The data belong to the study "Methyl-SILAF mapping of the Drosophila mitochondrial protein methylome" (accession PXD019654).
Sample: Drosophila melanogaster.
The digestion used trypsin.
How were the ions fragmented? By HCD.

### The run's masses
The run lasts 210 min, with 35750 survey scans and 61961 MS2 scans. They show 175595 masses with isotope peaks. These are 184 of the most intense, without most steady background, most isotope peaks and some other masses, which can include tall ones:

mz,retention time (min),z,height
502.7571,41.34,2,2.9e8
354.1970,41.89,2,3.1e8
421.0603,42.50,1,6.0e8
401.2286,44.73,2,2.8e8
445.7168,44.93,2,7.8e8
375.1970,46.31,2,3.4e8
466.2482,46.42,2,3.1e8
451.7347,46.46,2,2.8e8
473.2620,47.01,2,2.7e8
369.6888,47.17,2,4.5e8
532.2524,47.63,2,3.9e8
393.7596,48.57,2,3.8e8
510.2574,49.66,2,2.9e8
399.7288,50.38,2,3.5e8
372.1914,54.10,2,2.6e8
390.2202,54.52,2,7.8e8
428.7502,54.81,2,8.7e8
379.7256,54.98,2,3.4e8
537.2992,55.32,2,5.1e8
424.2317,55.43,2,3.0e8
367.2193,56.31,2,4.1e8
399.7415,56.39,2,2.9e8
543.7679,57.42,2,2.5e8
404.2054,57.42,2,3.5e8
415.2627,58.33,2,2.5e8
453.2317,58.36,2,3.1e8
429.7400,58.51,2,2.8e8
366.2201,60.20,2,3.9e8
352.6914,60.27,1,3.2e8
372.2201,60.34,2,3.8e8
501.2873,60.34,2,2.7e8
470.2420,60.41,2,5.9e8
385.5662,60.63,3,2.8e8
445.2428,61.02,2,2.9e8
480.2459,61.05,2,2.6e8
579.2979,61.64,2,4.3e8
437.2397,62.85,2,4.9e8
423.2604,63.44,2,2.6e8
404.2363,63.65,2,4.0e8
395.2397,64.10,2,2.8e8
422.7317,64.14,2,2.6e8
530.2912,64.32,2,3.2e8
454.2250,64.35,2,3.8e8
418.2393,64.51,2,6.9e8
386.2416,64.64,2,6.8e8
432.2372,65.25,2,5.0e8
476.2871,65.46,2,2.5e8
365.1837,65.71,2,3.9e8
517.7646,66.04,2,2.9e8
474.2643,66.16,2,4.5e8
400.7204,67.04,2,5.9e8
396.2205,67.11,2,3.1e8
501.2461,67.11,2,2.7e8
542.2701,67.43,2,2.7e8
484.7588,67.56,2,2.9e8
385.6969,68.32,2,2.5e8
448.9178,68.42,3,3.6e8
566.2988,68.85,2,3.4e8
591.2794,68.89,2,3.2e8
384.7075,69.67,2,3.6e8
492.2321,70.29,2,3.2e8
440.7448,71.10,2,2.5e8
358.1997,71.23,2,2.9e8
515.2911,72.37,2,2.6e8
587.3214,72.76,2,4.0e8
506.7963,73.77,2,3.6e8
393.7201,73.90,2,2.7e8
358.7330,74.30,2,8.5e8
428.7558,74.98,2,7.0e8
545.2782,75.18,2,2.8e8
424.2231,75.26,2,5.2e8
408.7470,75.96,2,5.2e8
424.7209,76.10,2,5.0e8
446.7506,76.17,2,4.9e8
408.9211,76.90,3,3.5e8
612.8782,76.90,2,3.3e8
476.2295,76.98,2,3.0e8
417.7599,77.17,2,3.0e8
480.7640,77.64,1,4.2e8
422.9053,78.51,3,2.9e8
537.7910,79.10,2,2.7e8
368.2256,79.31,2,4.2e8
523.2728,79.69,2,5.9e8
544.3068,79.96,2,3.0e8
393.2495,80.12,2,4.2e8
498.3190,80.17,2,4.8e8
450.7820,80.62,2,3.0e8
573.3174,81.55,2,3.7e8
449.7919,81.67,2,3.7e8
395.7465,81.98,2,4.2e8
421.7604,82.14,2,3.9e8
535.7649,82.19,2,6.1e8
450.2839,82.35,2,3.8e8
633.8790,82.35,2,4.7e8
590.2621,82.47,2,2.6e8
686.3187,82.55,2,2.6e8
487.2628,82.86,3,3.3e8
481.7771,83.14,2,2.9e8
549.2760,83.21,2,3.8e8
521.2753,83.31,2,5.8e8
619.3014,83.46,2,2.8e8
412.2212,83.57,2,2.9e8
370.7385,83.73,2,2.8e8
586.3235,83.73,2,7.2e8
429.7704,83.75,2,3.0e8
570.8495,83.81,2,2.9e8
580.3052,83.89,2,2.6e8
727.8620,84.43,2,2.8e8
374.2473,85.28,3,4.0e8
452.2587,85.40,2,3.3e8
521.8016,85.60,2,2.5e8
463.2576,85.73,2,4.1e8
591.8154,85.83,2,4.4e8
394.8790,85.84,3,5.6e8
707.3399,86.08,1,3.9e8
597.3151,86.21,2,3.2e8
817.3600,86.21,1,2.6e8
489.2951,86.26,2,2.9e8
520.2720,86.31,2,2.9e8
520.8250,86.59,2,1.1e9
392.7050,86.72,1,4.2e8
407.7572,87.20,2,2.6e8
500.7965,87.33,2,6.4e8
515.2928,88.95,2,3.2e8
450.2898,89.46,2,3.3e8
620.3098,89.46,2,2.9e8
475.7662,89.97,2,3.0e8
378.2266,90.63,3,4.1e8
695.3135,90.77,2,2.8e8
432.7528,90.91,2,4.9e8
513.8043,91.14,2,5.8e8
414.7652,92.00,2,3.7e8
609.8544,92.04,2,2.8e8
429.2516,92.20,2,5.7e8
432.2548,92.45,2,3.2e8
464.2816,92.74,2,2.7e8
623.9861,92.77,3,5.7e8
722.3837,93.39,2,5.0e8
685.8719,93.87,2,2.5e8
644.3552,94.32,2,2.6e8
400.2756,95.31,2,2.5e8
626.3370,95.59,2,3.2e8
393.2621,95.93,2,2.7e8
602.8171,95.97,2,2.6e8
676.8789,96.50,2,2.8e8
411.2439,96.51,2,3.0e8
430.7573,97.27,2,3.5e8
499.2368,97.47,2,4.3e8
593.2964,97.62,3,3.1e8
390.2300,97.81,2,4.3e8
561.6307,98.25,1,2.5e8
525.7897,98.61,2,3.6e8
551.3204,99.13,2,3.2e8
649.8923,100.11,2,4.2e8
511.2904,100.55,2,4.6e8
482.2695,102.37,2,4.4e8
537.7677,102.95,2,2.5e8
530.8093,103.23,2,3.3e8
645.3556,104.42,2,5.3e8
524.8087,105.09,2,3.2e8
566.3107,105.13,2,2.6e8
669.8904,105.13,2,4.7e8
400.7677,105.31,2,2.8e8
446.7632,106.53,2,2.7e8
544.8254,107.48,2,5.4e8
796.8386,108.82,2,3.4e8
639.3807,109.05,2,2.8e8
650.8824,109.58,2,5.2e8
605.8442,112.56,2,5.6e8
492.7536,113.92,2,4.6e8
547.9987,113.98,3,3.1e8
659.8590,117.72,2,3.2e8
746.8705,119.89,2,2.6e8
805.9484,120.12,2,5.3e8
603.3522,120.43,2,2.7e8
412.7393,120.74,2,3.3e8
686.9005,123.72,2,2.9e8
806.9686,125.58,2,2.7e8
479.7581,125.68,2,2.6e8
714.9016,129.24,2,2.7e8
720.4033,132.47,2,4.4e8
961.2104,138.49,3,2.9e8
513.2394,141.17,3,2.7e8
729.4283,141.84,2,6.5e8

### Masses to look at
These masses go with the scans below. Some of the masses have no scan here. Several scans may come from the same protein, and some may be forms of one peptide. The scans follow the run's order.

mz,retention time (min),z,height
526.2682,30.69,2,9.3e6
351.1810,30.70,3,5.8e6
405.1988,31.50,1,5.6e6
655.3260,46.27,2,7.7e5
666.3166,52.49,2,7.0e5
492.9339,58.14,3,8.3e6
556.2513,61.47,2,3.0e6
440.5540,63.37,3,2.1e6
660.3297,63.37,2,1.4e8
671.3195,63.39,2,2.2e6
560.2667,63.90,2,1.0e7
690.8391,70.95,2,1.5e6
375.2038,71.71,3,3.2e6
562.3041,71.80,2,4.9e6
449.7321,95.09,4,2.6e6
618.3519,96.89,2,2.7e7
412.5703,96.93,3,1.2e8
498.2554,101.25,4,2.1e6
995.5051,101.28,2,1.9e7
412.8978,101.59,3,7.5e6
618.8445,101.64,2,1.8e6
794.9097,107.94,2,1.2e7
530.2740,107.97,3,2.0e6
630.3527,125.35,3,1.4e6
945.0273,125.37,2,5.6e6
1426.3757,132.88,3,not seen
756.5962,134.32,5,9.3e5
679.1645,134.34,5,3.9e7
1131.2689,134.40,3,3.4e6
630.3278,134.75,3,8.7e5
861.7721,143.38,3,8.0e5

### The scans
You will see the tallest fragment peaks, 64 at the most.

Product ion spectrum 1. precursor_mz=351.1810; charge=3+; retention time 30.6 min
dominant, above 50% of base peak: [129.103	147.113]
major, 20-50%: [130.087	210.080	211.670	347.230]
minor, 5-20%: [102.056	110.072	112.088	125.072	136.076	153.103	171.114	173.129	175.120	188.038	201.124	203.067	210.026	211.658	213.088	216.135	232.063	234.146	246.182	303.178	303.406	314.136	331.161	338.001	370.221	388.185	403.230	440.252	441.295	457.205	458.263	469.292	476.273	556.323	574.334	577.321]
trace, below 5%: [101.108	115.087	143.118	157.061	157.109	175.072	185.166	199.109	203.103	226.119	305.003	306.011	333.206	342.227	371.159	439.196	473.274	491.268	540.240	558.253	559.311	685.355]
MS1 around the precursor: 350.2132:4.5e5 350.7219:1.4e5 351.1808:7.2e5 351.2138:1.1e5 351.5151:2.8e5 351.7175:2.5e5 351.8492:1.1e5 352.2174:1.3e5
Possible sequences:
1. KSDGSTETVK	99%
From: Dihydrolipoyl dehydrogenase (Dld, Q9VVL7)
What each peak is:
| m/z | ion |
|---|---|
| 101.108 | a1 |
| 102.056 | imm. E |
| 129.103 | y1-H2O |
| 130.087 | y1-NH3 |
| 147.113 | y1 |
| 199.109 | b2-NH3 |
| 216.135 | b2 |
| 246.182 | y2 |
| 314.136 | b3-NH3 |
| 331.161 | b3 |
| 347.230 | y3 |
| 371.159 | b4-NH3 |
| 388.185 | b4 |
| 457.205 | b5-H2O |
| 458.263 | y4-H2O |
| 476.273 | y4 |
| 558.253 | b6-H2O |
| 559.311 | y5-H2O |
| 577.321 | y5 |

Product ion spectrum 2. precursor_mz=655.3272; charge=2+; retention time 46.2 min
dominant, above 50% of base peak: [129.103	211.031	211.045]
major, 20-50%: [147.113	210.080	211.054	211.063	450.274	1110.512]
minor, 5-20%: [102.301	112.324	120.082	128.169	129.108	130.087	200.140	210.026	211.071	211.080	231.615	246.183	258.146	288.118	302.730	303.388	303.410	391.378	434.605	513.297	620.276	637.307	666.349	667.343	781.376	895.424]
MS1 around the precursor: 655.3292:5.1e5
Possible sequences:
1. AKTNNDTDGFVK	99%
From: Dihydrolipoyl dehydrogenase (Dld, Q9VVL7)
What each peak is:
| m/z | ion |
|---|---|
| 120.082 | imm. F |
| 129.103 | y1-H2O |
| 130.087 | y1-NH3 |
| 147.113 | y1 |
| 200.140 | b2 |
| 246.183 | y2 |
| 450.274 | y4 |
| 666.349 | y6 |
| 781.376 | y7 |
| 895.424 | y8 |
| 1110.512 | y10 |

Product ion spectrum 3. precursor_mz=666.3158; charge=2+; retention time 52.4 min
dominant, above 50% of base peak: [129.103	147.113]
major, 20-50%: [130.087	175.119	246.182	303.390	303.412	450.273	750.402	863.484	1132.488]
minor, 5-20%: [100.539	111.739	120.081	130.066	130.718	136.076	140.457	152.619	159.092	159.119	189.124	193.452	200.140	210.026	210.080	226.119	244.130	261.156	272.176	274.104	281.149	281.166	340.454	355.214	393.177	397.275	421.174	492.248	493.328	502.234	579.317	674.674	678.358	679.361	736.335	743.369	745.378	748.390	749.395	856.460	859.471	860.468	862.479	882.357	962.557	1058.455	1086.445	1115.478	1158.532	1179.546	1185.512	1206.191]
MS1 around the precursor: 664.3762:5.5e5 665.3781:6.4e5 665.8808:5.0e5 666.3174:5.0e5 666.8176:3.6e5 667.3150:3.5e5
Possible sequences:
1. AKTNNDTDGFVK with a sodium ion in place of a proton (+21.982 Da); the site is not settled	40%
2. something unlisted	60%
From: Dihydrolipoyl dehydrogenase (Dld, Q9VVL7), if the peptide is right
What each peak is:
| m/z | ion |
|---|---|
| 120.081 | imm. F |
| 129.103 | y1-H2O |
| 130.087 | y1-NH3 |
| 147.113 | y1 |
| 200.140 | b2 |
| 246.182 | y2 |
| 274.104 | int. TDG |
| 393.177 | y7-H2O++ |
| 421.174 | int. TDGF |
| 450.273 | y4 |
| 882.357 | b8 |
| 1058.455 | a10 |
| 1086.445 | b10 |
| 1115.478 | y10-NH3 |
| 1132.488 | y10 |
| 1185.512 | b11 |

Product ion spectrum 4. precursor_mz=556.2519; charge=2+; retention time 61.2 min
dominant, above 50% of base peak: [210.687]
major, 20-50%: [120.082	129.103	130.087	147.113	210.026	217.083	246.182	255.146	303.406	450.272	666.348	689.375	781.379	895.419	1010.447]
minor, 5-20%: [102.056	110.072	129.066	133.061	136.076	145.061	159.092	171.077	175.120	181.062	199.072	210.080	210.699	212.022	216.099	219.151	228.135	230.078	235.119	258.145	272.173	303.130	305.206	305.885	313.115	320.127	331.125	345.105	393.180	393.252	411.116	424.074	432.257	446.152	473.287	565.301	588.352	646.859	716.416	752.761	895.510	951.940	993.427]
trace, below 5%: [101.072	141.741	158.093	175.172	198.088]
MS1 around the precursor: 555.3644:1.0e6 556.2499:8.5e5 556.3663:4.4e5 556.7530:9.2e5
Compared with scan 2, this peptide measures about 198.15 Da lighter. Shared peaks include that scan's y1, y2, y4, y6, y7 and y8.
Possible sequences:
1. TN[+0.9840]NDTDGFVK	90%
2. TNN[+0.9840]DTDGFVK	5%
Same sequence; the site is what is uncertain.
From: Dihydrolipoyl dehydrogenase (Dld, Q9VVL7)
What each peak is (best match):
| m/z | ion |
|---|---|
| 120.082 | imm. F |
| 129.103 | y1-H2O |
| 130.087 | y1-NH3 |
| 147.113 | y1 |
| 199.072 | b2-H2O |
| 217.083 | b2 |
| 246.182 | y2 |
| 303.130 | a3 |
| 313.115 | b3-H2O |
| 320.127 | int. DGF |
| 331.125 | b3 |
| 345.105 | int. N[+0.9840]ND |
| 393.252 | y3 |
| 446.152 | b4 |
| 450.272 | y4 |
| 565.301 | y5 |
| 666.348 | y6 |
| 781.379 | y7 |
| 895.419 | y8 |
| 993.427 | y9-NH3 |
| 1010.447 | y9 |

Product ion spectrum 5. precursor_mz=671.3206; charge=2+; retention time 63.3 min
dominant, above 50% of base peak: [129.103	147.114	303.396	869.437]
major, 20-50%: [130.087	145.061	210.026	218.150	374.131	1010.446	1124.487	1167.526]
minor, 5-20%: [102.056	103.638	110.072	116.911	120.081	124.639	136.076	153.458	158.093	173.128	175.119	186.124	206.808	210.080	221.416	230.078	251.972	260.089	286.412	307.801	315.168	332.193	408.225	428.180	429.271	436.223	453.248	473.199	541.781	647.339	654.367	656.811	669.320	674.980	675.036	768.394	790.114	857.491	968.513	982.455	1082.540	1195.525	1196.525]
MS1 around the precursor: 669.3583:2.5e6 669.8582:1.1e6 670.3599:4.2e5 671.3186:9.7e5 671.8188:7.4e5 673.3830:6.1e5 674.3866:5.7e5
Possible sequences:
1. SGDNVTVSVENAK with a sodium ion in place of a proton (+21.982 Da); the site is not settled	90%
From: Dihydrolipoyl dehydrogenase (Dld, Q9VVL7)
What each peak is:
| m/z | ion |
|---|---|
| 129.103 | y1-H2O |
| 130.087 | y1-NH3 |
| 145.061 | b2 |
| 147.114 | y1 |
| 218.150 | y2 |
| 230.078 | int. DN |
| 260.089 | b3 |
| 315.168 | y3-NH3 |
| 332.193 | y3 |
| 374.131 | b4 |
| 473.199 | b5 |
| 541.781 | y10++ |
| 669.320 | y6 |
| 768.394 | y7 |
| 869.437 | y8 |
| 968.513 | y9 |
| 982.455 | a10 |
| 1010.446 | b10 |
| 1082.540 | y10 |
| 1124.487 | b11 |
| 1167.526 | a12 |
| 1195.525 | b12 |
| 1196.525 | b12 iso1 |

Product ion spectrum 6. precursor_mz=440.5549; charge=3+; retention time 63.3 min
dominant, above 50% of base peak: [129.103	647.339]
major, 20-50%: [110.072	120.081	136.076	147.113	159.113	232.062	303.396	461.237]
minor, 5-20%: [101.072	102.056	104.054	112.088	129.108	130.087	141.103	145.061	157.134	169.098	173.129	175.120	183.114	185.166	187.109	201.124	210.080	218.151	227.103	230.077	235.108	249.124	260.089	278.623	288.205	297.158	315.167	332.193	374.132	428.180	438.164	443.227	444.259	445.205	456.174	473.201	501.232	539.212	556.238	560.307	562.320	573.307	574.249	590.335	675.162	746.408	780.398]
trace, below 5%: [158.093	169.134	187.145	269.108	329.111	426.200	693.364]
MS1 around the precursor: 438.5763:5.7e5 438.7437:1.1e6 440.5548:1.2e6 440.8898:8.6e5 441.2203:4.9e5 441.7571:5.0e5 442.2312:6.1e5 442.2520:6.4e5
Relative to scan 5, this peptide measures about 21.98 Da lighter. Shared peaks include that scan's b2, b3, b4, b5, y1, y2 and y3. Moved by the same mass: that scan's y6 to 647.339, y7 to 746.408.
Possible sequences:
1. SGDNVTVSVENAK	99%
From: Dihydrolipoyl dehydrogenase (Dld, Q9VVL7)
What each peak is:
| m/z | ion |
|---|---|
| 102.056 | imm. E |
| 129.103 | y1-H2O |
| 130.087 | y1-NH3 |
| 145.061 | b2 |
| 147.113 | y1 |
| 201.124 | y2-NH3 |
| 218.151 | y2 |
| 260.089 | b3 |
| 315.167 | y3-NH3 |
| 332.193 | y3 |
| 374.132 | b4 |
| 443.227 | y4-H2O |
| 445.205 | a5 |
| 456.174 | b5-NH3 |
| 461.237 | y4 |
| 473.201 | b5 |
| 556.238 | b6-H2O |
| 560.307 | y5 |
| 574.249 | b6 |
| 647.339 | y6 |
| 746.408 | y7 |

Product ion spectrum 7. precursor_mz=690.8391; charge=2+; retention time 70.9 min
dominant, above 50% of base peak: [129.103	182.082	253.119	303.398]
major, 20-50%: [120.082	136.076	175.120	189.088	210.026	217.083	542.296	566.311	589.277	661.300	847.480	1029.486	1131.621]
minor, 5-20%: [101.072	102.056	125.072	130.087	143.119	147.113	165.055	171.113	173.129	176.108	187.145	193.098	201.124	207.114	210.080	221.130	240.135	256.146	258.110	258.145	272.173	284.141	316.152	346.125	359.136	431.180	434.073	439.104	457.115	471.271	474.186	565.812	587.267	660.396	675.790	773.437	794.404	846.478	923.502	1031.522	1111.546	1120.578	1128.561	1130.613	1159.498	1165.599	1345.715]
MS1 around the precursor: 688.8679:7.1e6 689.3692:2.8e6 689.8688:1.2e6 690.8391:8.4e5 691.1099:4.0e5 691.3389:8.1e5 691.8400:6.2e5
Possible sequences:
1. SEEQLKQEGVAY	99%
From: Dihydrolipoyl dehydrogenase (Dld, Q9VVL7)
What each peak is:
| m/z | ion |
|---|---|
| 101.072 | imm. Q |
| 102.056 | imm. E |
| 136.076 | imm. Y |
| 182.082 | y1 |
| 189.088 | a2 |
| 217.083 | b2 |
| 253.119 | y2 |
| 346.125 | b3 |
| 474.186 | b4 |
| 587.267 | b5 |
| 794.404 | y7 |
| 1029.486 | b9 |
| 1111.546 | b10-NH3 |
| 1128.561 | b10 |

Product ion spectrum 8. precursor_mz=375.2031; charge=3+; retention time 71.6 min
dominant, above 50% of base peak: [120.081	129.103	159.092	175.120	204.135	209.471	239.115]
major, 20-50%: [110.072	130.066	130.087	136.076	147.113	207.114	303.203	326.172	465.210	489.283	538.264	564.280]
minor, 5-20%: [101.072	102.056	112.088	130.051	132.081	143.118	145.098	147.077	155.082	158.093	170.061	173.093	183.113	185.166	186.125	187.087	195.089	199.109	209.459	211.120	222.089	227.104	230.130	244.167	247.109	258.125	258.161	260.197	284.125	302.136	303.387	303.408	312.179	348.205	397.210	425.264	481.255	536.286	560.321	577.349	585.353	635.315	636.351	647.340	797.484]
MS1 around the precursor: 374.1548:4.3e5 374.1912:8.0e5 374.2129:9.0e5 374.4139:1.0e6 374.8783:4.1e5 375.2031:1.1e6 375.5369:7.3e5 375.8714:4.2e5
Possible sequences:
1. THPEVAWVGK	99%
From: Dihydrolipoyl dehydrogenase (Dld, Q9VVL7)
What each peak is:
| m/z | ion |
|---|---|
| 102.056 | imm. E |
| 110.072 | imm. H |
| 129.103 | y1-H2O |
| 130.087 | y1-NH3 |
| 147.113 | y1 |
| 159.092 | imm. W |
| 186.125 | y2-H2O |
| 204.135 | y2 |
| 211.120 | a2 |
| 239.115 | b2 |
| 303.203 | y3 |
| 326.172 | int. PEV |
| 397.210 | int. PEVA |
| 465.210 | b4 |
| 489.283 | y4 |
| 536.286 | a5 |
| 560.321 | y5 |
| 564.280 | b5 |
| 635.315 | b6 |

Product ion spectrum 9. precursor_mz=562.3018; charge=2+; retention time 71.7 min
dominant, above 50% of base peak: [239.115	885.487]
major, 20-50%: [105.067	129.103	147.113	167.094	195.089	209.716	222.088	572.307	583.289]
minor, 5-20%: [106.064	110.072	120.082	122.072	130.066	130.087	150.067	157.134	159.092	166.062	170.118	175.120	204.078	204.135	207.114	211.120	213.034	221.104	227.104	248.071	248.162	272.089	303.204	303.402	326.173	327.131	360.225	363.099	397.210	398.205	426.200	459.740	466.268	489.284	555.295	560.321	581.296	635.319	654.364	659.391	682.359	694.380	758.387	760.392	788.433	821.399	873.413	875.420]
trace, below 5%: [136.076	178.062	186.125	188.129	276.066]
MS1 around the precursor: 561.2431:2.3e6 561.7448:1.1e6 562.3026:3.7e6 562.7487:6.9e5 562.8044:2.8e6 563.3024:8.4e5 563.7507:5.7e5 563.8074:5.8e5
The same neutral mass as scan 8, in a different charge state and at about the same time. Shared peaks include scan 8's b2, b6, y1, y2, y3, y4 and y5.
Possible sequences:
1. THPEVAWVGK	99%
From: Dihydrolipoyl dehydrogenase (Dld, Q9VVL7)
What each peak is:
| m/z | ion |
|---|---|
| 110.072 | imm. H |
| 129.103 | y1-H2O |
| 130.087 | y1-NH3 |
| 147.113 | y1 |
| 159.092 | imm. W |
| 186.125 | y2-H2O |
| 204.135 | y2 |
| 211.120 | a2 |
| 221.104 | b2-H2O |
| 239.115 | b2 |
| 303.204 | y3 |
| 326.173 | int. PEV |
| 397.210 | int. PEVA |
| 489.284 | y4 |
| 560.321 | y5 |
| 583.289 | int. PEVAW |
| 635.319 | b6 |
| 659.391 | y6 |
| 682.359 | int. PEVAWV |
| 788.433 | y7 |
| 821.399 | b7 |
| 885.487 | y8 |

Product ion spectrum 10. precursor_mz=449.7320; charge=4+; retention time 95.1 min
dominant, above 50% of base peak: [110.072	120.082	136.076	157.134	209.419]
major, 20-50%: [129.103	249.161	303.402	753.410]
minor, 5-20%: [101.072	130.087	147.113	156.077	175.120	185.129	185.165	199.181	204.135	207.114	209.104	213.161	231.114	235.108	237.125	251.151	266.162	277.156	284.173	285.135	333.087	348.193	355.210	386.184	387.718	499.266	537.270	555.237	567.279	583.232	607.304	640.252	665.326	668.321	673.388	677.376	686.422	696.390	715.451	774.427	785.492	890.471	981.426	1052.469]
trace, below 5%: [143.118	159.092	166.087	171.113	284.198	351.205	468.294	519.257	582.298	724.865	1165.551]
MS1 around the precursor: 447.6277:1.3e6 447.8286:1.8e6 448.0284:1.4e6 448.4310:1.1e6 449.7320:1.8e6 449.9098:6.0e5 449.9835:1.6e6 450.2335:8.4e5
Possible sequences:
1. IYAIGDC[+57.0215]IHGPMLAHK	99%
From: Dihydrolipoyl dehydrogenase (Dld, Q9VVL7)
What each peak is:
| m/z | ion |
|---|---|
| 110.072 | imm. H |
| 129.103 | y1-H2O |
| 130.087 | y1-NH3 |
| 136.076 | imm. Y |
| 147.113 | y1 |
| 249.161 | a2 |
| 266.162 | y2-H2O |
| 277.156 | b2 |
| 284.173 | y2 |
| 333.087 | int. GDC[+57.0215] |
| 348.193 | b3 |
| 355.210 | y3 |
| 468.294 | y4 |
| 582.298 | y10++ |
| 668.321 | y12++ |
| 696.390 | y6 |
| 724.865 | y13++ |
| 753.410 | y7 |
| 890.471 | y8 |

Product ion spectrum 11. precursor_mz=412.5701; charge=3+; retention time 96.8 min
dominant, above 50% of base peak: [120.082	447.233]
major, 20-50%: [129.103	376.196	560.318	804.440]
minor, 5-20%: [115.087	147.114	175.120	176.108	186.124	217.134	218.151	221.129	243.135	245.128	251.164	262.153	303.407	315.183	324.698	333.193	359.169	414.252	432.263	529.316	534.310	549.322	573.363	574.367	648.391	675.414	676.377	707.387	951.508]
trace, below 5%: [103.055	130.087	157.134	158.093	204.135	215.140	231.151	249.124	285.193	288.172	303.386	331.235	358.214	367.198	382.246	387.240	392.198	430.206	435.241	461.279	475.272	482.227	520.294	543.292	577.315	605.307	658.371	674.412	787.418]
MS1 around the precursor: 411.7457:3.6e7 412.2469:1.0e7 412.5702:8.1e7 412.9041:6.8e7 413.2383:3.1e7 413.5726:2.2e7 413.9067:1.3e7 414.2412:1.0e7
Possible sequences:
1. VGKFPFLANSR	99%
From: Dihydrolipoyl dehydrogenase (Dld, Q9VVL7)
What each peak is:
| m/z | ion |
|---|---|
| 120.082 | imm. F |
| 129.103 | a2 |
| 158.093 | y1-NH3 |
| 175.120 | y1 |
| 186.124 | int. GK |
| 245.128 | y2-NH3 |
| 262.153 | y2 |
| 285.193 | b3 |
| 333.193 | int. GKF |
| 358.214 | int. PFL |
| 359.169 | y3-NH3 |
| 376.196 | y3 |
| 392.198 | int. FPF |
| 414.252 | b4-H2O |
| 430.206 | y4-NH3 |
| 432.263 | b4 |
| 447.233 | y4 |
| 520.294 | int. KFPF |
| 529.316 | b5 |
| 543.292 | y5-NH3 |
| 560.318 | y5 |
| 658.371 | b6-H2O |
| 707.387 | y6 |
| 787.418 | y7-NH3 |
| 804.440 | y7 |
| 951.508 | y8 |

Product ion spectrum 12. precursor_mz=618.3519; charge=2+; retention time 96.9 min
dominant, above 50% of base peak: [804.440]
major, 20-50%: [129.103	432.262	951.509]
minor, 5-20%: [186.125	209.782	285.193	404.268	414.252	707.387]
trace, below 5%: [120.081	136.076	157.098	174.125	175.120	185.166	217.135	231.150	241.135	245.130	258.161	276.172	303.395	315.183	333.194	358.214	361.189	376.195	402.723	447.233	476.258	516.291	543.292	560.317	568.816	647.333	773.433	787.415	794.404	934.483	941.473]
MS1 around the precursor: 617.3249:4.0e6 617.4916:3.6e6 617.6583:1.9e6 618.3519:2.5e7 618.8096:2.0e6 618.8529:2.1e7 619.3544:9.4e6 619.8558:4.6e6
The same neutral mass as scan 11, at another charge and at about the same time. Recurring here: that scan's b4, y1, y3, y4, y5, y6, y7 and y8.
Possible sequences:
1. VGKFPFLANSR	99%
From: Dihydrolipoyl dehydrogenase (Dld, Q9VVL7)
What each peak is:
| m/z | ion |
|---|---|
| 120.081 | imm. F |
| 129.103 | a2 |
| 157.098 | b2 |
| 175.120 | y1 |
| 186.125 | int. GK |
| 217.135 | int. FP-CO |
| 245.130 | int. FP |
| 276.172 | int. KF |
| 285.193 | b3 |
| 333.194 | int. GKF |
| 358.214 | int. PFL |
| 376.195 | y3 |
| 402.723 | y7++ |
| 404.268 | a4 |
| 414.252 | b4-H2O |
| 432.262 | b4 |
| 447.233 | y4 |
| 476.258 | y8++ |
| 543.292 | y5-NH3 |
| 560.317 | y5 |
| 568.816 | y10++ |
| 707.387 | y6 |
| 787.415 | y7-NH3 |
| 804.440 | y7 |
| 934.483 | y8-NH3 |
| 951.509 | y8 |

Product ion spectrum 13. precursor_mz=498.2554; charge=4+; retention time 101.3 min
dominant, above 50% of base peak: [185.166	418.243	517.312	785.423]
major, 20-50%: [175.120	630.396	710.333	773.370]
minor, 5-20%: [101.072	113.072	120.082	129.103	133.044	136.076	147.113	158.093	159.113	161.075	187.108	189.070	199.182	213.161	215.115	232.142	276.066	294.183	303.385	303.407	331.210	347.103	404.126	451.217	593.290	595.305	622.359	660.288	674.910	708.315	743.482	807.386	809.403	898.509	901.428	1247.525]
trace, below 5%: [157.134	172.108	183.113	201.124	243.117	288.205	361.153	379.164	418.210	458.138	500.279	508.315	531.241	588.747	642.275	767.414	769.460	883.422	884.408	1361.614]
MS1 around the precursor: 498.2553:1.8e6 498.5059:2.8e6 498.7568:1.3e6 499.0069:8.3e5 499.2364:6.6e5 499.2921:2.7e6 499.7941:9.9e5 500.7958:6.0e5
Possible sequences:
1. SGEKEEIQC[+57.0215]DALLVSVGR	99%
From: Dihydrolipoyl dehydrogenase (Dld, Q9VVL7)
What each peak is:
| m/z | ion |
|---|---|
| 101.072 | imm. Q |
| 133.044 | imm. C(cam) |
| 158.093 | y1-NH3 |
| 159.113 | int. VS-CO |
| 175.120 | y1 |
| 185.166 | int. LV-CO |
| 187.108 | int. VS |
| 213.161 | int. LV |
| 215.115 | y2-NH3 |
| 232.142 | y2 |
| 276.066 | int. C[+57.0215]D |
| 331.210 | y3 |
| 347.103 | int. C[+57.0215]DA |
| 404.126 | int. QC[+57.0215]D |
| 418.243 | y4 |
| 451.217 | b8++ |
| 517.312 | y5 |
| 531.241 | b5 |
| 588.747 | b10++ |
| 630.396 | y6 |
| 642.275 | b6-H2O |
| 660.288 | b6 |
| 743.482 | y7 |
| 773.370 | b7 |
| 883.422 | b8-H2O |
| 884.408 | b8-NH3 |
| 901.428 | b8 |
| 1247.525 | b11 |

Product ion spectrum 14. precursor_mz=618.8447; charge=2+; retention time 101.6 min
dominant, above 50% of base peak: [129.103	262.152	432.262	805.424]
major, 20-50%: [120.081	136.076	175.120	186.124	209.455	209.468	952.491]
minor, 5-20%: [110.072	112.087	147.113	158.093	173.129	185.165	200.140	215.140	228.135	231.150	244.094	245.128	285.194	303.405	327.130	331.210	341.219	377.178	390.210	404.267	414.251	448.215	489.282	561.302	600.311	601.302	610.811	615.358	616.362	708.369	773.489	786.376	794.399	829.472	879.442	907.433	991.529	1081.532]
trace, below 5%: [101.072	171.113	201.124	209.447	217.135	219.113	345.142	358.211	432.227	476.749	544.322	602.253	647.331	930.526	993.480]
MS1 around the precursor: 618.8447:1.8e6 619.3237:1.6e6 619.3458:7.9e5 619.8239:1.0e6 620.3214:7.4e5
Compared with scan 12, the neutral mass is about 0.99 Da heavier. Shared peaks include scan 12's b3, b4 and y1. Shifted by that mass: that scan's y3 to 377.178, y4 to 448.215, y5 to 561.302, y6 to 708.369, y7 to 805.424.
Possible sequences:
1. VGKFPFLAN[+0.9840]SR	99%
From: Dihydrolipoyl dehydrogenase (Dld, Q9VVL7)
What each peak is:
| m/z | ion |
|---|---|
| 112.087 | imm. R-NH3 |
| 120.081 | imm. F |
| 129.103 | a2 |
| 158.093 | y1-NH3 |
| 175.120 | y1 |
| 186.124 | int. GK |
| 245.128 | y2-NH3 |
| 262.152 | y2 |
| 285.194 | b3 |
| 358.211 | int. PFL |
| 377.178 | y3 |
| 404.267 | a4 |
| 414.251 | b4-H2O |
| 432.262 | b4 |
| 448.215 | y4 |
| 476.749 | y8++ |
| 561.302 | y5 |
| 708.369 | y6 |
| 805.424 | y7 |
| 952.491 | y8 |

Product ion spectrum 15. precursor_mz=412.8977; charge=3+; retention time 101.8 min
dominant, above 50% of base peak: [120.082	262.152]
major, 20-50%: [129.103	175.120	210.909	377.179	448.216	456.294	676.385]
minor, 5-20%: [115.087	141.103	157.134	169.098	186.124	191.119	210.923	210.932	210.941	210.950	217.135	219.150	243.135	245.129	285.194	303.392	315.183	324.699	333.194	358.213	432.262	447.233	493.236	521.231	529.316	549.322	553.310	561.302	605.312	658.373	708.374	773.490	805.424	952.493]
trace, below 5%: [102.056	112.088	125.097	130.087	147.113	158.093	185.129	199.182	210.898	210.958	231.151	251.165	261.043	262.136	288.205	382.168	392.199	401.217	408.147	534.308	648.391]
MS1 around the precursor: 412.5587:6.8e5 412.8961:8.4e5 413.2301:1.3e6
The same neutral mass as scan 14, at another charge and at about the same time. The peaks in common include scan 14's y1, y2, y3, y4, y5, y6, y7 and y8.
Possible sequences:
1. VGKFPFLAN[+0.9840]SR	99%
From: Dihydrolipoyl dehydrogenase (Dld, Q9VVL7)
What each peak is:
| m/z | ion |
|---|---|
| 112.088 | imm. R-NH3 |
| 120.082 | imm. F |
| 129.103 | a2 |
| 157.134 | int. LA-CO |
| 158.093 | y1-NH3 |
| 175.120 | y1 |
| 185.129 | int. LA |
| 186.124 | int. GK |
| 245.129 | y2-NH3 |
| 262.152 | y2 |
| 285.194 | b3 |
| 333.194 | int. GKF |
| 358.213 | int. PFL |
| 377.179 | y3 |
| 392.199 | int. FPF |
| 432.262 | b4 |
| 448.216 | y4 |
| 529.316 | b5 |
| 561.302 | y5 |
| 648.391 | a6 |
| 658.373 | b6-H2O |
| 676.385 | b6 |
| 708.374 | y6 |
| 805.424 | y7 |
| 952.493 | y8 |

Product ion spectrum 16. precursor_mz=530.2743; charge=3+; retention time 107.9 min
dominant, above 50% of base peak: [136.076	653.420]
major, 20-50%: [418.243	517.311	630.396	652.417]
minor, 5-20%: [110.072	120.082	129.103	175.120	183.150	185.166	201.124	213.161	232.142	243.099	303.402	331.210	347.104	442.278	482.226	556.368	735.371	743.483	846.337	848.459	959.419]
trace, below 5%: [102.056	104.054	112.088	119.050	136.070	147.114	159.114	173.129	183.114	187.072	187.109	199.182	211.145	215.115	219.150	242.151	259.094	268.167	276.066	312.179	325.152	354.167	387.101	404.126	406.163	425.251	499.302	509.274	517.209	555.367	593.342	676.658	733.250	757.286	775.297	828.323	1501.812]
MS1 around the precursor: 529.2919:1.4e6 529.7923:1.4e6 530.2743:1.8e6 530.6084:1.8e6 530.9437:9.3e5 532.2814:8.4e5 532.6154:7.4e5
Relative to scan 13, this peptide measures about 401.19 Da lighter. The peaks in common include scan 13's y1, y2, y3, y4, y5, y6 and y7. Moved by the same mass: that scan's b6 to 259.094 (b2 here), b11 to 846.337 (b7 here).
Possible sequences:
1. EEIQC[+57.0215]DALLVSVGR	99%
From: Dihydrolipoyl dehydrogenase (Dld, Q9VVL7)
What each peak is:
| m/z | ion |
|---|---|
| 102.056 | a1 |
| 112.088 | imm. R-NH3 |
| 175.120 | y1 |
| 215.115 | y2-NH3 |
| 232.142 | y2 |
| 259.094 | b2 |
| 331.210 | y3 |
| 347.104 | int. C[+57.0215]DA |
| 354.167 | b3-H2O |
| 404.126 | int. QC[+57.0215]D |
| 418.243 | y4 |
| 482.226 | b4-H2O |
| 499.302 | y5-H2O |
| 517.209 | int. IQC[+57.0215]D |
| 517.311 | y5 |
| 630.396 | y6 |
| 743.483 | y7 |
| 757.286 | b6-H2O |
| 775.297 | b6 |
| 828.323 | b7-H2O |
| 846.337 | b7 |
| 959.419 | b8 |

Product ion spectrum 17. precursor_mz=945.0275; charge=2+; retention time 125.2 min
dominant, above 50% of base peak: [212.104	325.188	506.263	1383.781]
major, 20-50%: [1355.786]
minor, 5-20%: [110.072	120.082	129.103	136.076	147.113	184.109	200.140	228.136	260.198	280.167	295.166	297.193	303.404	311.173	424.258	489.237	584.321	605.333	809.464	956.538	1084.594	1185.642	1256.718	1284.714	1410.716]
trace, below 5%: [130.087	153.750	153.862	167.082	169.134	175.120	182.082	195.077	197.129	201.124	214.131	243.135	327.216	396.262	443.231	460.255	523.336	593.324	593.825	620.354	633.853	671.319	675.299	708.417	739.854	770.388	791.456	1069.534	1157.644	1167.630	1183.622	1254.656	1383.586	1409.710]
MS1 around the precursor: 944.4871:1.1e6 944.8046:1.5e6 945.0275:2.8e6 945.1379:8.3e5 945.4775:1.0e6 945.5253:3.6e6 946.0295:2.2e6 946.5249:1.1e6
Possible sequences:
1. GRIPVNATFQTVVPNIY	99%
From: Dihydrolipoyl dehydrogenase (Dld, Q9VVL7)
What each peak is:
| m/z | ion |
|---|---|
| 120.082 | imm. F |
| 136.076 | imm. Y |
| 182.082 | y1 |
| 214.131 | b2 |
| 295.166 | y2 |
| 311.173 | int. PVN |
| 325.188 | int. PNI |
| 327.216 | b3 |
| 424.258 | int. IPVN |
| 489.237 | y4-NH3 |
| 506.263 | y4 |
| 523.336 | b5 |
| 584.321 | b11-H2O++ |
| 593.324 | b11++ |
| 593.825 | b11++ iso1 |
| 605.333 | y5 |
| 620.354 | b6-NH3 |
| 633.853 | b12-H2O++ |
| 708.417 | b7 |
| 791.456 | b8-H2O |
| 809.464 | b8 |
| 956.538 | b9 |
| 1084.594 | b10 |
| 1157.644 | a11 |
| 1167.630 | b11-H2O |
| 1185.642 | b11 |
| 1256.718 | a12 |
| 1284.714 | b12 |
| 1355.786 | a13 |
| 1383.781 | b13 |

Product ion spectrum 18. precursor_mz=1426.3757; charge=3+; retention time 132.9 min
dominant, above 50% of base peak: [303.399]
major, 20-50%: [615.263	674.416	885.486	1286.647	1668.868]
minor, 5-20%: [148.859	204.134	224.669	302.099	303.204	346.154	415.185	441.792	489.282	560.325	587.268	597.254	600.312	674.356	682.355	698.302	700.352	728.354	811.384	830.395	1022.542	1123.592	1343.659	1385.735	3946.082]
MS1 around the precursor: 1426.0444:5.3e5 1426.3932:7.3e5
Possible sequences:
1. AEDEGLITIEGINGGHVHIDYNC[+57.0215]VPSVVYTHPEVAWVGK isolated at M+2	70%
2. AEDEGLITIEGIN[+0.9840]GGHVHIDYNC[+57.0215]VPSVVYTHPEVAWVGK isolated at M+1	15%
3. something unlisted	15%
A deamidated peptide is hard to tell from a heavier isotope of the unmodified one.
From: Dihydrolipoyl dehydrogenase (Dld, Q9VVL7)
What each peak is (best match):
| m/z | ion |
|---|---|
| 204.134 | y2 |
| 302.099 | int. DEG |
| 303.204 | y3 |
| 415.185 | int. DEGL |
| 489.282 | y4 |
| 560.325 | y5 |
| 587.268 | a6 |
| 597.254 | b6-H2O |
| 615.263 | b6 |
| 682.355 | int. PEVAWV |
| 700.352 | a7 |
| 728.354 | b7 |
| 811.384 | b8-H2O |
| 885.486 | y8 |
| 1022.542 | y9 |
| 1123.592 | y10 |
| 1286.647 | y11 |
| 1385.735 | y12 |
| 1668.868 | y15 |

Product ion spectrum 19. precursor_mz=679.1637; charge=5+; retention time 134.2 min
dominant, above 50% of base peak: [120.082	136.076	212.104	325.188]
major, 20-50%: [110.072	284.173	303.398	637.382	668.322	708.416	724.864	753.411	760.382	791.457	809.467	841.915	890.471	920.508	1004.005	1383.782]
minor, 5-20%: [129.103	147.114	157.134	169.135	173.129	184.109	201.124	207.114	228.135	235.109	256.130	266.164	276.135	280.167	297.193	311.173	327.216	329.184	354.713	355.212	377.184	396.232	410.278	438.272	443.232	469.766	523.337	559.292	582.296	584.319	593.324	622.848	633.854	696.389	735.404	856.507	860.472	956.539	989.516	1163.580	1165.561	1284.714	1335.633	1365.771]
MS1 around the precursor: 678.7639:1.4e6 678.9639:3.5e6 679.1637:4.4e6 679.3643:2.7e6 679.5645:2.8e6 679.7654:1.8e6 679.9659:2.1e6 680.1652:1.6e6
Possible sequences:
1. GRIPVNATFQTVVPNIYAIGDC[+57.0215]IHGPMLAHK isolated at M+2	99%
From: Dihydrolipoyl dehydrogenase (Dld, Q9VVL7)
What each peak is:
| m/z | ion |
|---|---|
| 110.072 | imm. H |
| 120.082 | imm. F |
| 129.103 | y1-H2O |
| 136.076 | imm. Y |
| 147.114 | y1 |
| 173.129 | int. TV-CO |
| 184.109 | int. PN-CO |
| 201.124 | int. TV |
| 207.114 | int. YA-CO |
| 212.104 | int. PN |
| 228.135 | int. NI |
| 235.109 | int. YA |
| 266.164 | y2-H2O |
| 276.135 | int. FQ |
| 284.173 | y2 |
| 311.173 | int. PVN |
| 325.188 | int. PNI |
| 327.216 | b3 |
| 329.184 | int. QTV |
| 354.713 | b7++ |
| 355.212 | y3 |
| 377.184 | int. TFQ |
| 396.232 | b8-H2O++ |
| 469.766 | b9-H2O++ |
| 523.337 | b5 |
| 559.292 | int. PNIYA |
| 582.296 | y10++ |
| 584.319 | b11-H2O++ |
| 593.324 | b11++ |
| 633.854 | b12-H2O++ |
| 637.382 | b6 |
| 668.322 | y12++ |
| 696.389 | y6 |
| 708.416 | b7 |
| 724.864 | y13++ |
| 753.411 | y7 |
| 760.382 | y14++ |
| 791.457 | b8-H2O |
| 809.467 | b8 |
| 841.915 | y15++ |
| 890.471 | y8 |
| 956.539 | b9 |
| 989.516 | y27+++ |
| 1004.005 | y18++ |
| 1163.580 | y10 |
| 1284.714 | b12 |
| 1335.633 | y12 |
| 1365.771 | b13-H2O |
| 1383.782 | b13 |

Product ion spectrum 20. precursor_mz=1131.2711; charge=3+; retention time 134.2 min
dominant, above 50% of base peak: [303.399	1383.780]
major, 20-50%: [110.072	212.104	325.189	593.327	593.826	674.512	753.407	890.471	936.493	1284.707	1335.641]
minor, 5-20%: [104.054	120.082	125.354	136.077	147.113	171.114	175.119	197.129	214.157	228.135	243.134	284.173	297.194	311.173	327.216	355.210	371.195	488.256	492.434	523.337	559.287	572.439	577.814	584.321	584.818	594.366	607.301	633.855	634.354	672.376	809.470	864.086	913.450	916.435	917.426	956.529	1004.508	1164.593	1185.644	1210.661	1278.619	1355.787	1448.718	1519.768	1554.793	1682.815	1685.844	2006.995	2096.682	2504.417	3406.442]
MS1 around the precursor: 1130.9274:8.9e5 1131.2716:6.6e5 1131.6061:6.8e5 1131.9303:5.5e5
Possible sequences:
1. GRIPVNATFQTVVPNIYAIGDC[+57.0215]IHGPMLAHK isolated at M+2	90%
2. GRIPVNATFQTVVPN[+0.9840]IYAIGDC[+57.0215]IHGPMLAHK isolated at M+1	10%
A deamidated peptide is hard to tell from a heavier isotope of the unmodified one.
From: Dihydrolipoyl dehydrogenase (Dld, Q9VVL7)
What each peak is (best match):
| m/z | ion |
|---|---|
| 104.054 | imm. M |
| 110.072 | imm. H |
| 120.082 | imm. F |
| 136.077 | imm. Y |
| 147.113 | y1 |
| 171.114 | int. IG |
| 197.129 | int. PV |
| 212.104 | int. PN |
| 228.135 | int. NI |
| 284.173 | y2 |
| 311.173 | int. PVN |
| 325.189 | int. PNI |
| 327.216 | b3 |
| 355.210 | y3 |
| 488.256 | int. PNIY |
| 523.337 | b5 |
| 559.287 | int. PNIYA |
| 584.321 | b11-H2O++ |
| 584.818 | b11-NH3++ |
| 593.327 | b11++ |
| 593.826 | b11++ iso1 |
| 633.855 | b12-H2O++ |
| 634.354 | b12-NH3++ |
| 672.376 | int. PNIYAI |
| 753.407 | y7 |
| 809.470 | b8 |
| 890.471 | y8 |
| 956.529 | b9 |
| 1185.644 | b11 |
| 1278.619 | y11 |
| 1284.707 | b12 |
| 1335.641 | y12 |
| 1355.787 | a13 |
| 1383.780 | b13 |
| 1448.718 | y13 |
| 1519.768 | y14 |
| 1682.815 | y15 |
| 2006.995 | y18 |

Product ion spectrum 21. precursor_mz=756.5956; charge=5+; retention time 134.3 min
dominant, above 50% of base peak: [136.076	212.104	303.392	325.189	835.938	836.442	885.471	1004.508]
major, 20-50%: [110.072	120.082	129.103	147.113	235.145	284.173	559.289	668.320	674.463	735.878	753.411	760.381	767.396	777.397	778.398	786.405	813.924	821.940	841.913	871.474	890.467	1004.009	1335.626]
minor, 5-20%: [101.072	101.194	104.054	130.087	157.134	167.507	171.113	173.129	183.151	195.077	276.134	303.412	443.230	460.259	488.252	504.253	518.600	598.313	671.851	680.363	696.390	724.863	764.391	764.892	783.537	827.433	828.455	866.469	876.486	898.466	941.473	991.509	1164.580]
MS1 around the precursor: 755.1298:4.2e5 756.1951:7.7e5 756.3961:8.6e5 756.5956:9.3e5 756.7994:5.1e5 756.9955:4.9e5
Possible sequences:
1. DDRGRIPVNATFQTVVPNIYAIGDC[+57.0215]IHGPMLAHK isolated at M+3	65%
2. DDRGRIPVNATFQTVVPN[+0.9840]IYAIGDC[+57.0215]IHGPMLAHK isolated at M+2	25%
A deamidated peptide is hard to tell from a heavier isotope of the unmodified one.
From: Dihydrolipoyl dehydrogenase (Dld, Q9VVL7)
What each peak is (best match):
| m/z | ion |
|---|---|
| 101.072 | imm. Q |
| 104.054 | imm. M |
| 110.072 | imm. H |
| 120.082 | imm. F |
| 129.103 | y1-H2O |
| 130.087 | y1-NH3 |
| 136.076 | imm. Y |
| 147.113 | y1 |
| 171.113 | int. IG |
| 212.104 | int. PN |
| 276.134 | int. FQ |
| 284.173 | y2 |
| 325.189 | int. PNI |
| 488.252 | int. PNIY |
| 559.289 | int. PNIYA |
| 598.313 | b11++ |
| 668.320 | y12++ |
| 671.851 | b12++ |
| 696.390 | y6 |
| 724.863 | y13++ |
| 735.878 | b13++ |
| 753.411 | y7 |
| 760.381 | y14++ |
| 777.397 | b14-H2O++ |
| 786.405 | b14++ |
| 835.938 | b15++ |
| 836.442 | b15++ iso1 |
| 841.913 | y15++ |
| 885.471 | b16++ |
| 890.467 | y8 |
| 1004.009 | y18++ |
| 1004.508 | y18++ iso1 |
| 1335.626 | y12 |

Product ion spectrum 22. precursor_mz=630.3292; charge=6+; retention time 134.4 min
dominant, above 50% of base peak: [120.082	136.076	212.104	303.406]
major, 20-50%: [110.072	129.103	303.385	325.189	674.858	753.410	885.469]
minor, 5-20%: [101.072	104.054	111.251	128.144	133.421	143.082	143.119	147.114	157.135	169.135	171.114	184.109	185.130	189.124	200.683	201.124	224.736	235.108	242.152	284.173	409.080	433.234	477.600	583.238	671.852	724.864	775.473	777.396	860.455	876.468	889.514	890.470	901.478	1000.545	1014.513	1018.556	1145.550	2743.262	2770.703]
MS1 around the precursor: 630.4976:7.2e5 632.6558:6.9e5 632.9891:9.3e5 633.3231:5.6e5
Possible sequences:
1. DDRGRIPVNATFQTVVPNIYAIGDC[+57.0215]IHGPMLAHK isolated at M+1	55%
2. something unlisted	45%
From: Dihydrolipoyl dehydrogenase (Dld, Q9VVL7), if the peptide is right
What each peak is:
| m/z | ion |
|---|---|
| 101.072 | imm. Q |
| 104.054 | imm. M |
| 110.072 | imm. H |
| 120.082 | imm. F |
| 129.103 | y1-H2O |
| 136.076 | imm. Y |
| 147.114 | y1 |
| 242.152 | int. AIG |
| 284.173 | y2 |
| 325.189 | int. PNI |
| 671.852 | b12++ |
| 724.864 | y13++ |
| 753.410 | y7 |
| 777.396 | b14-H2O++ |
| 876.468 | b16-H2O++ |
| 885.469 | b16++ |
| 890.470 | y8 |

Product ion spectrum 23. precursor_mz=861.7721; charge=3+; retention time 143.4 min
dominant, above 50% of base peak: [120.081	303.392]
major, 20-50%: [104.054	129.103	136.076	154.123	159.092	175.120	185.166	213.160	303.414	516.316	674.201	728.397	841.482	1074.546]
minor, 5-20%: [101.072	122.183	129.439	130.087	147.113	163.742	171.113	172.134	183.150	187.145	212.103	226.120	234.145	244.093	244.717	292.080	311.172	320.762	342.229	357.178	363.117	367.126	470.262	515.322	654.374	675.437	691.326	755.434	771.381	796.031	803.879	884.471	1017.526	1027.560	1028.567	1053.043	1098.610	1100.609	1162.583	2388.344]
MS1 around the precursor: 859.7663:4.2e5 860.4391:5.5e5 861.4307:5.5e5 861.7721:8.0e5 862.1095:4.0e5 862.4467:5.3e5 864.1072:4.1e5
Possible sequences:
1. LGAEVTAIEFM[+15.9949]DTIGGVGIDNEVSK isolated at M+2	90%
From: Dihydrolipoyl dehydrogenase (Dld, Q9VVL7)
What each peak is:
| m/z | ion |
|---|---|
| 104.054 | imm. M |
| 120.081 | imm. F |
| 129.103 | y1-H2O |
| 130.087 | y1-NH3 |
| 147.113 | y1 |
| 171.113 | b2 |
| 234.145 | y2 |
| 357.178 | int. GAEV |
| 470.262 | b5 |
| 691.326 | y6 |
| 755.434 | b8 |
| 884.471 | b9 |
| 1017.526 | y10 |
| 1074.546 | y11 |

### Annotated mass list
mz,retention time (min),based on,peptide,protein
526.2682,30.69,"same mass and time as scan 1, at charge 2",KSDGSTETVK,Dld
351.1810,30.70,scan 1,KSDGSTETVK,Dld
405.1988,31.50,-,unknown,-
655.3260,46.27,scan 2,AKTNNDTDGFVK,Dld
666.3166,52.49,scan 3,AKTNNDTDGFVK + a sodium ion in place of a proton (+21.982 Da) (site open) (only a guess),"Dld, if the peptide is right"
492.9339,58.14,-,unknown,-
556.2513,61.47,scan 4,TN[+0.9840]NDTDGFVK (site uncertain),Dld
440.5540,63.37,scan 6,SGDNVTVSVENAK,Dld
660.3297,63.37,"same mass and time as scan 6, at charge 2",SGDNVTVSVENAK,Dld
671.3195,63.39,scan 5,SGDNVTVSVENAK with a sodium ion in place of a proton (+21.982 Da) (unlocalised),Dld
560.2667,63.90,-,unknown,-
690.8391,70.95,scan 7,SEEQLKQEGVAY,Dld
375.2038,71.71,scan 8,THPEVAWVGK,Dld
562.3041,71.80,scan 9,THPEVAWVGK,Dld
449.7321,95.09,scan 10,IYAIGDC[+57.0215]IHGPMLAHK,Dld
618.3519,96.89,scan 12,VGKFPFLANSR,Dld
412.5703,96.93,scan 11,VGKFPFLANSR,Dld
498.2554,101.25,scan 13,SGEKEEIQC[+57.0215]DALLVSVGR,Dld
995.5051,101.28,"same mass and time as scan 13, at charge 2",SGEKEEIQC[+57.0215]DALLVSVGR,Dld
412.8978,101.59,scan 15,VGKFPFLAN[+0.9840]SR,Dld
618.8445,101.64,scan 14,VGKFPFLAN[+0.9840]SR,Dld
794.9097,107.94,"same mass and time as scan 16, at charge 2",EEIQC[+57.0215]DALLVSVGR,Dld
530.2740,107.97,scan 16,EEIQC[+57.0215]DALLVSVGR,Dld
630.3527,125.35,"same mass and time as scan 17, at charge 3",GRIPVNATFQTVVPNIY,Dld
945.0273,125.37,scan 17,GRIPVNATFQTVVPNIY,Dld
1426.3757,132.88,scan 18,AEDEGLITIEGINGGHVHIDYNC[+57.0215]VPSVVYTHPEVAWVGK isolated at M+2 (uncertain),Dld
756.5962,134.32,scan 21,DDRGRIPVNATFQTVVPNIYAIGDC[+57.0215]IHGPMLAHK isolated at M+3 (uncertain),Dld
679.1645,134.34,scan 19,GRIPVNATFQTVVPNIYAIGDC[+57.0215]IHGPMLAHK isolated at M+2,Dld
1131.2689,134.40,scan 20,GRIPVNATFQTVVPNIYAIGDC[+57.0215]IHGPMLAHK isolated at M+2,Dld
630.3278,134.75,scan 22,DDRGRIPVNATFQTVVPNIYAIGDC[+57.0215]IHGPMLAHK isolated at M+1 (uncertain),"Dld, if the peptide is right"
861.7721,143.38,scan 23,LGAEVTAIEFM[+15.9949]DTIGGVGIDNEVSK isolated at M+2,Dld

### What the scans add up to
- Scans 1, 2, 4, 5, 6, 7, 8, 9, 10, 11, 12, 13, 14, 15, 16, 17, 18, 19, 20, 21 and 23: 15 peptides of Dihydrolipoyl dehydrogenase (Dld, Q9VVL7). These scans cover residues 162-171, 231-255, 280-310, 327-411 and 413-435 of its 504 residues. Scans 3 and 22 may belong here too.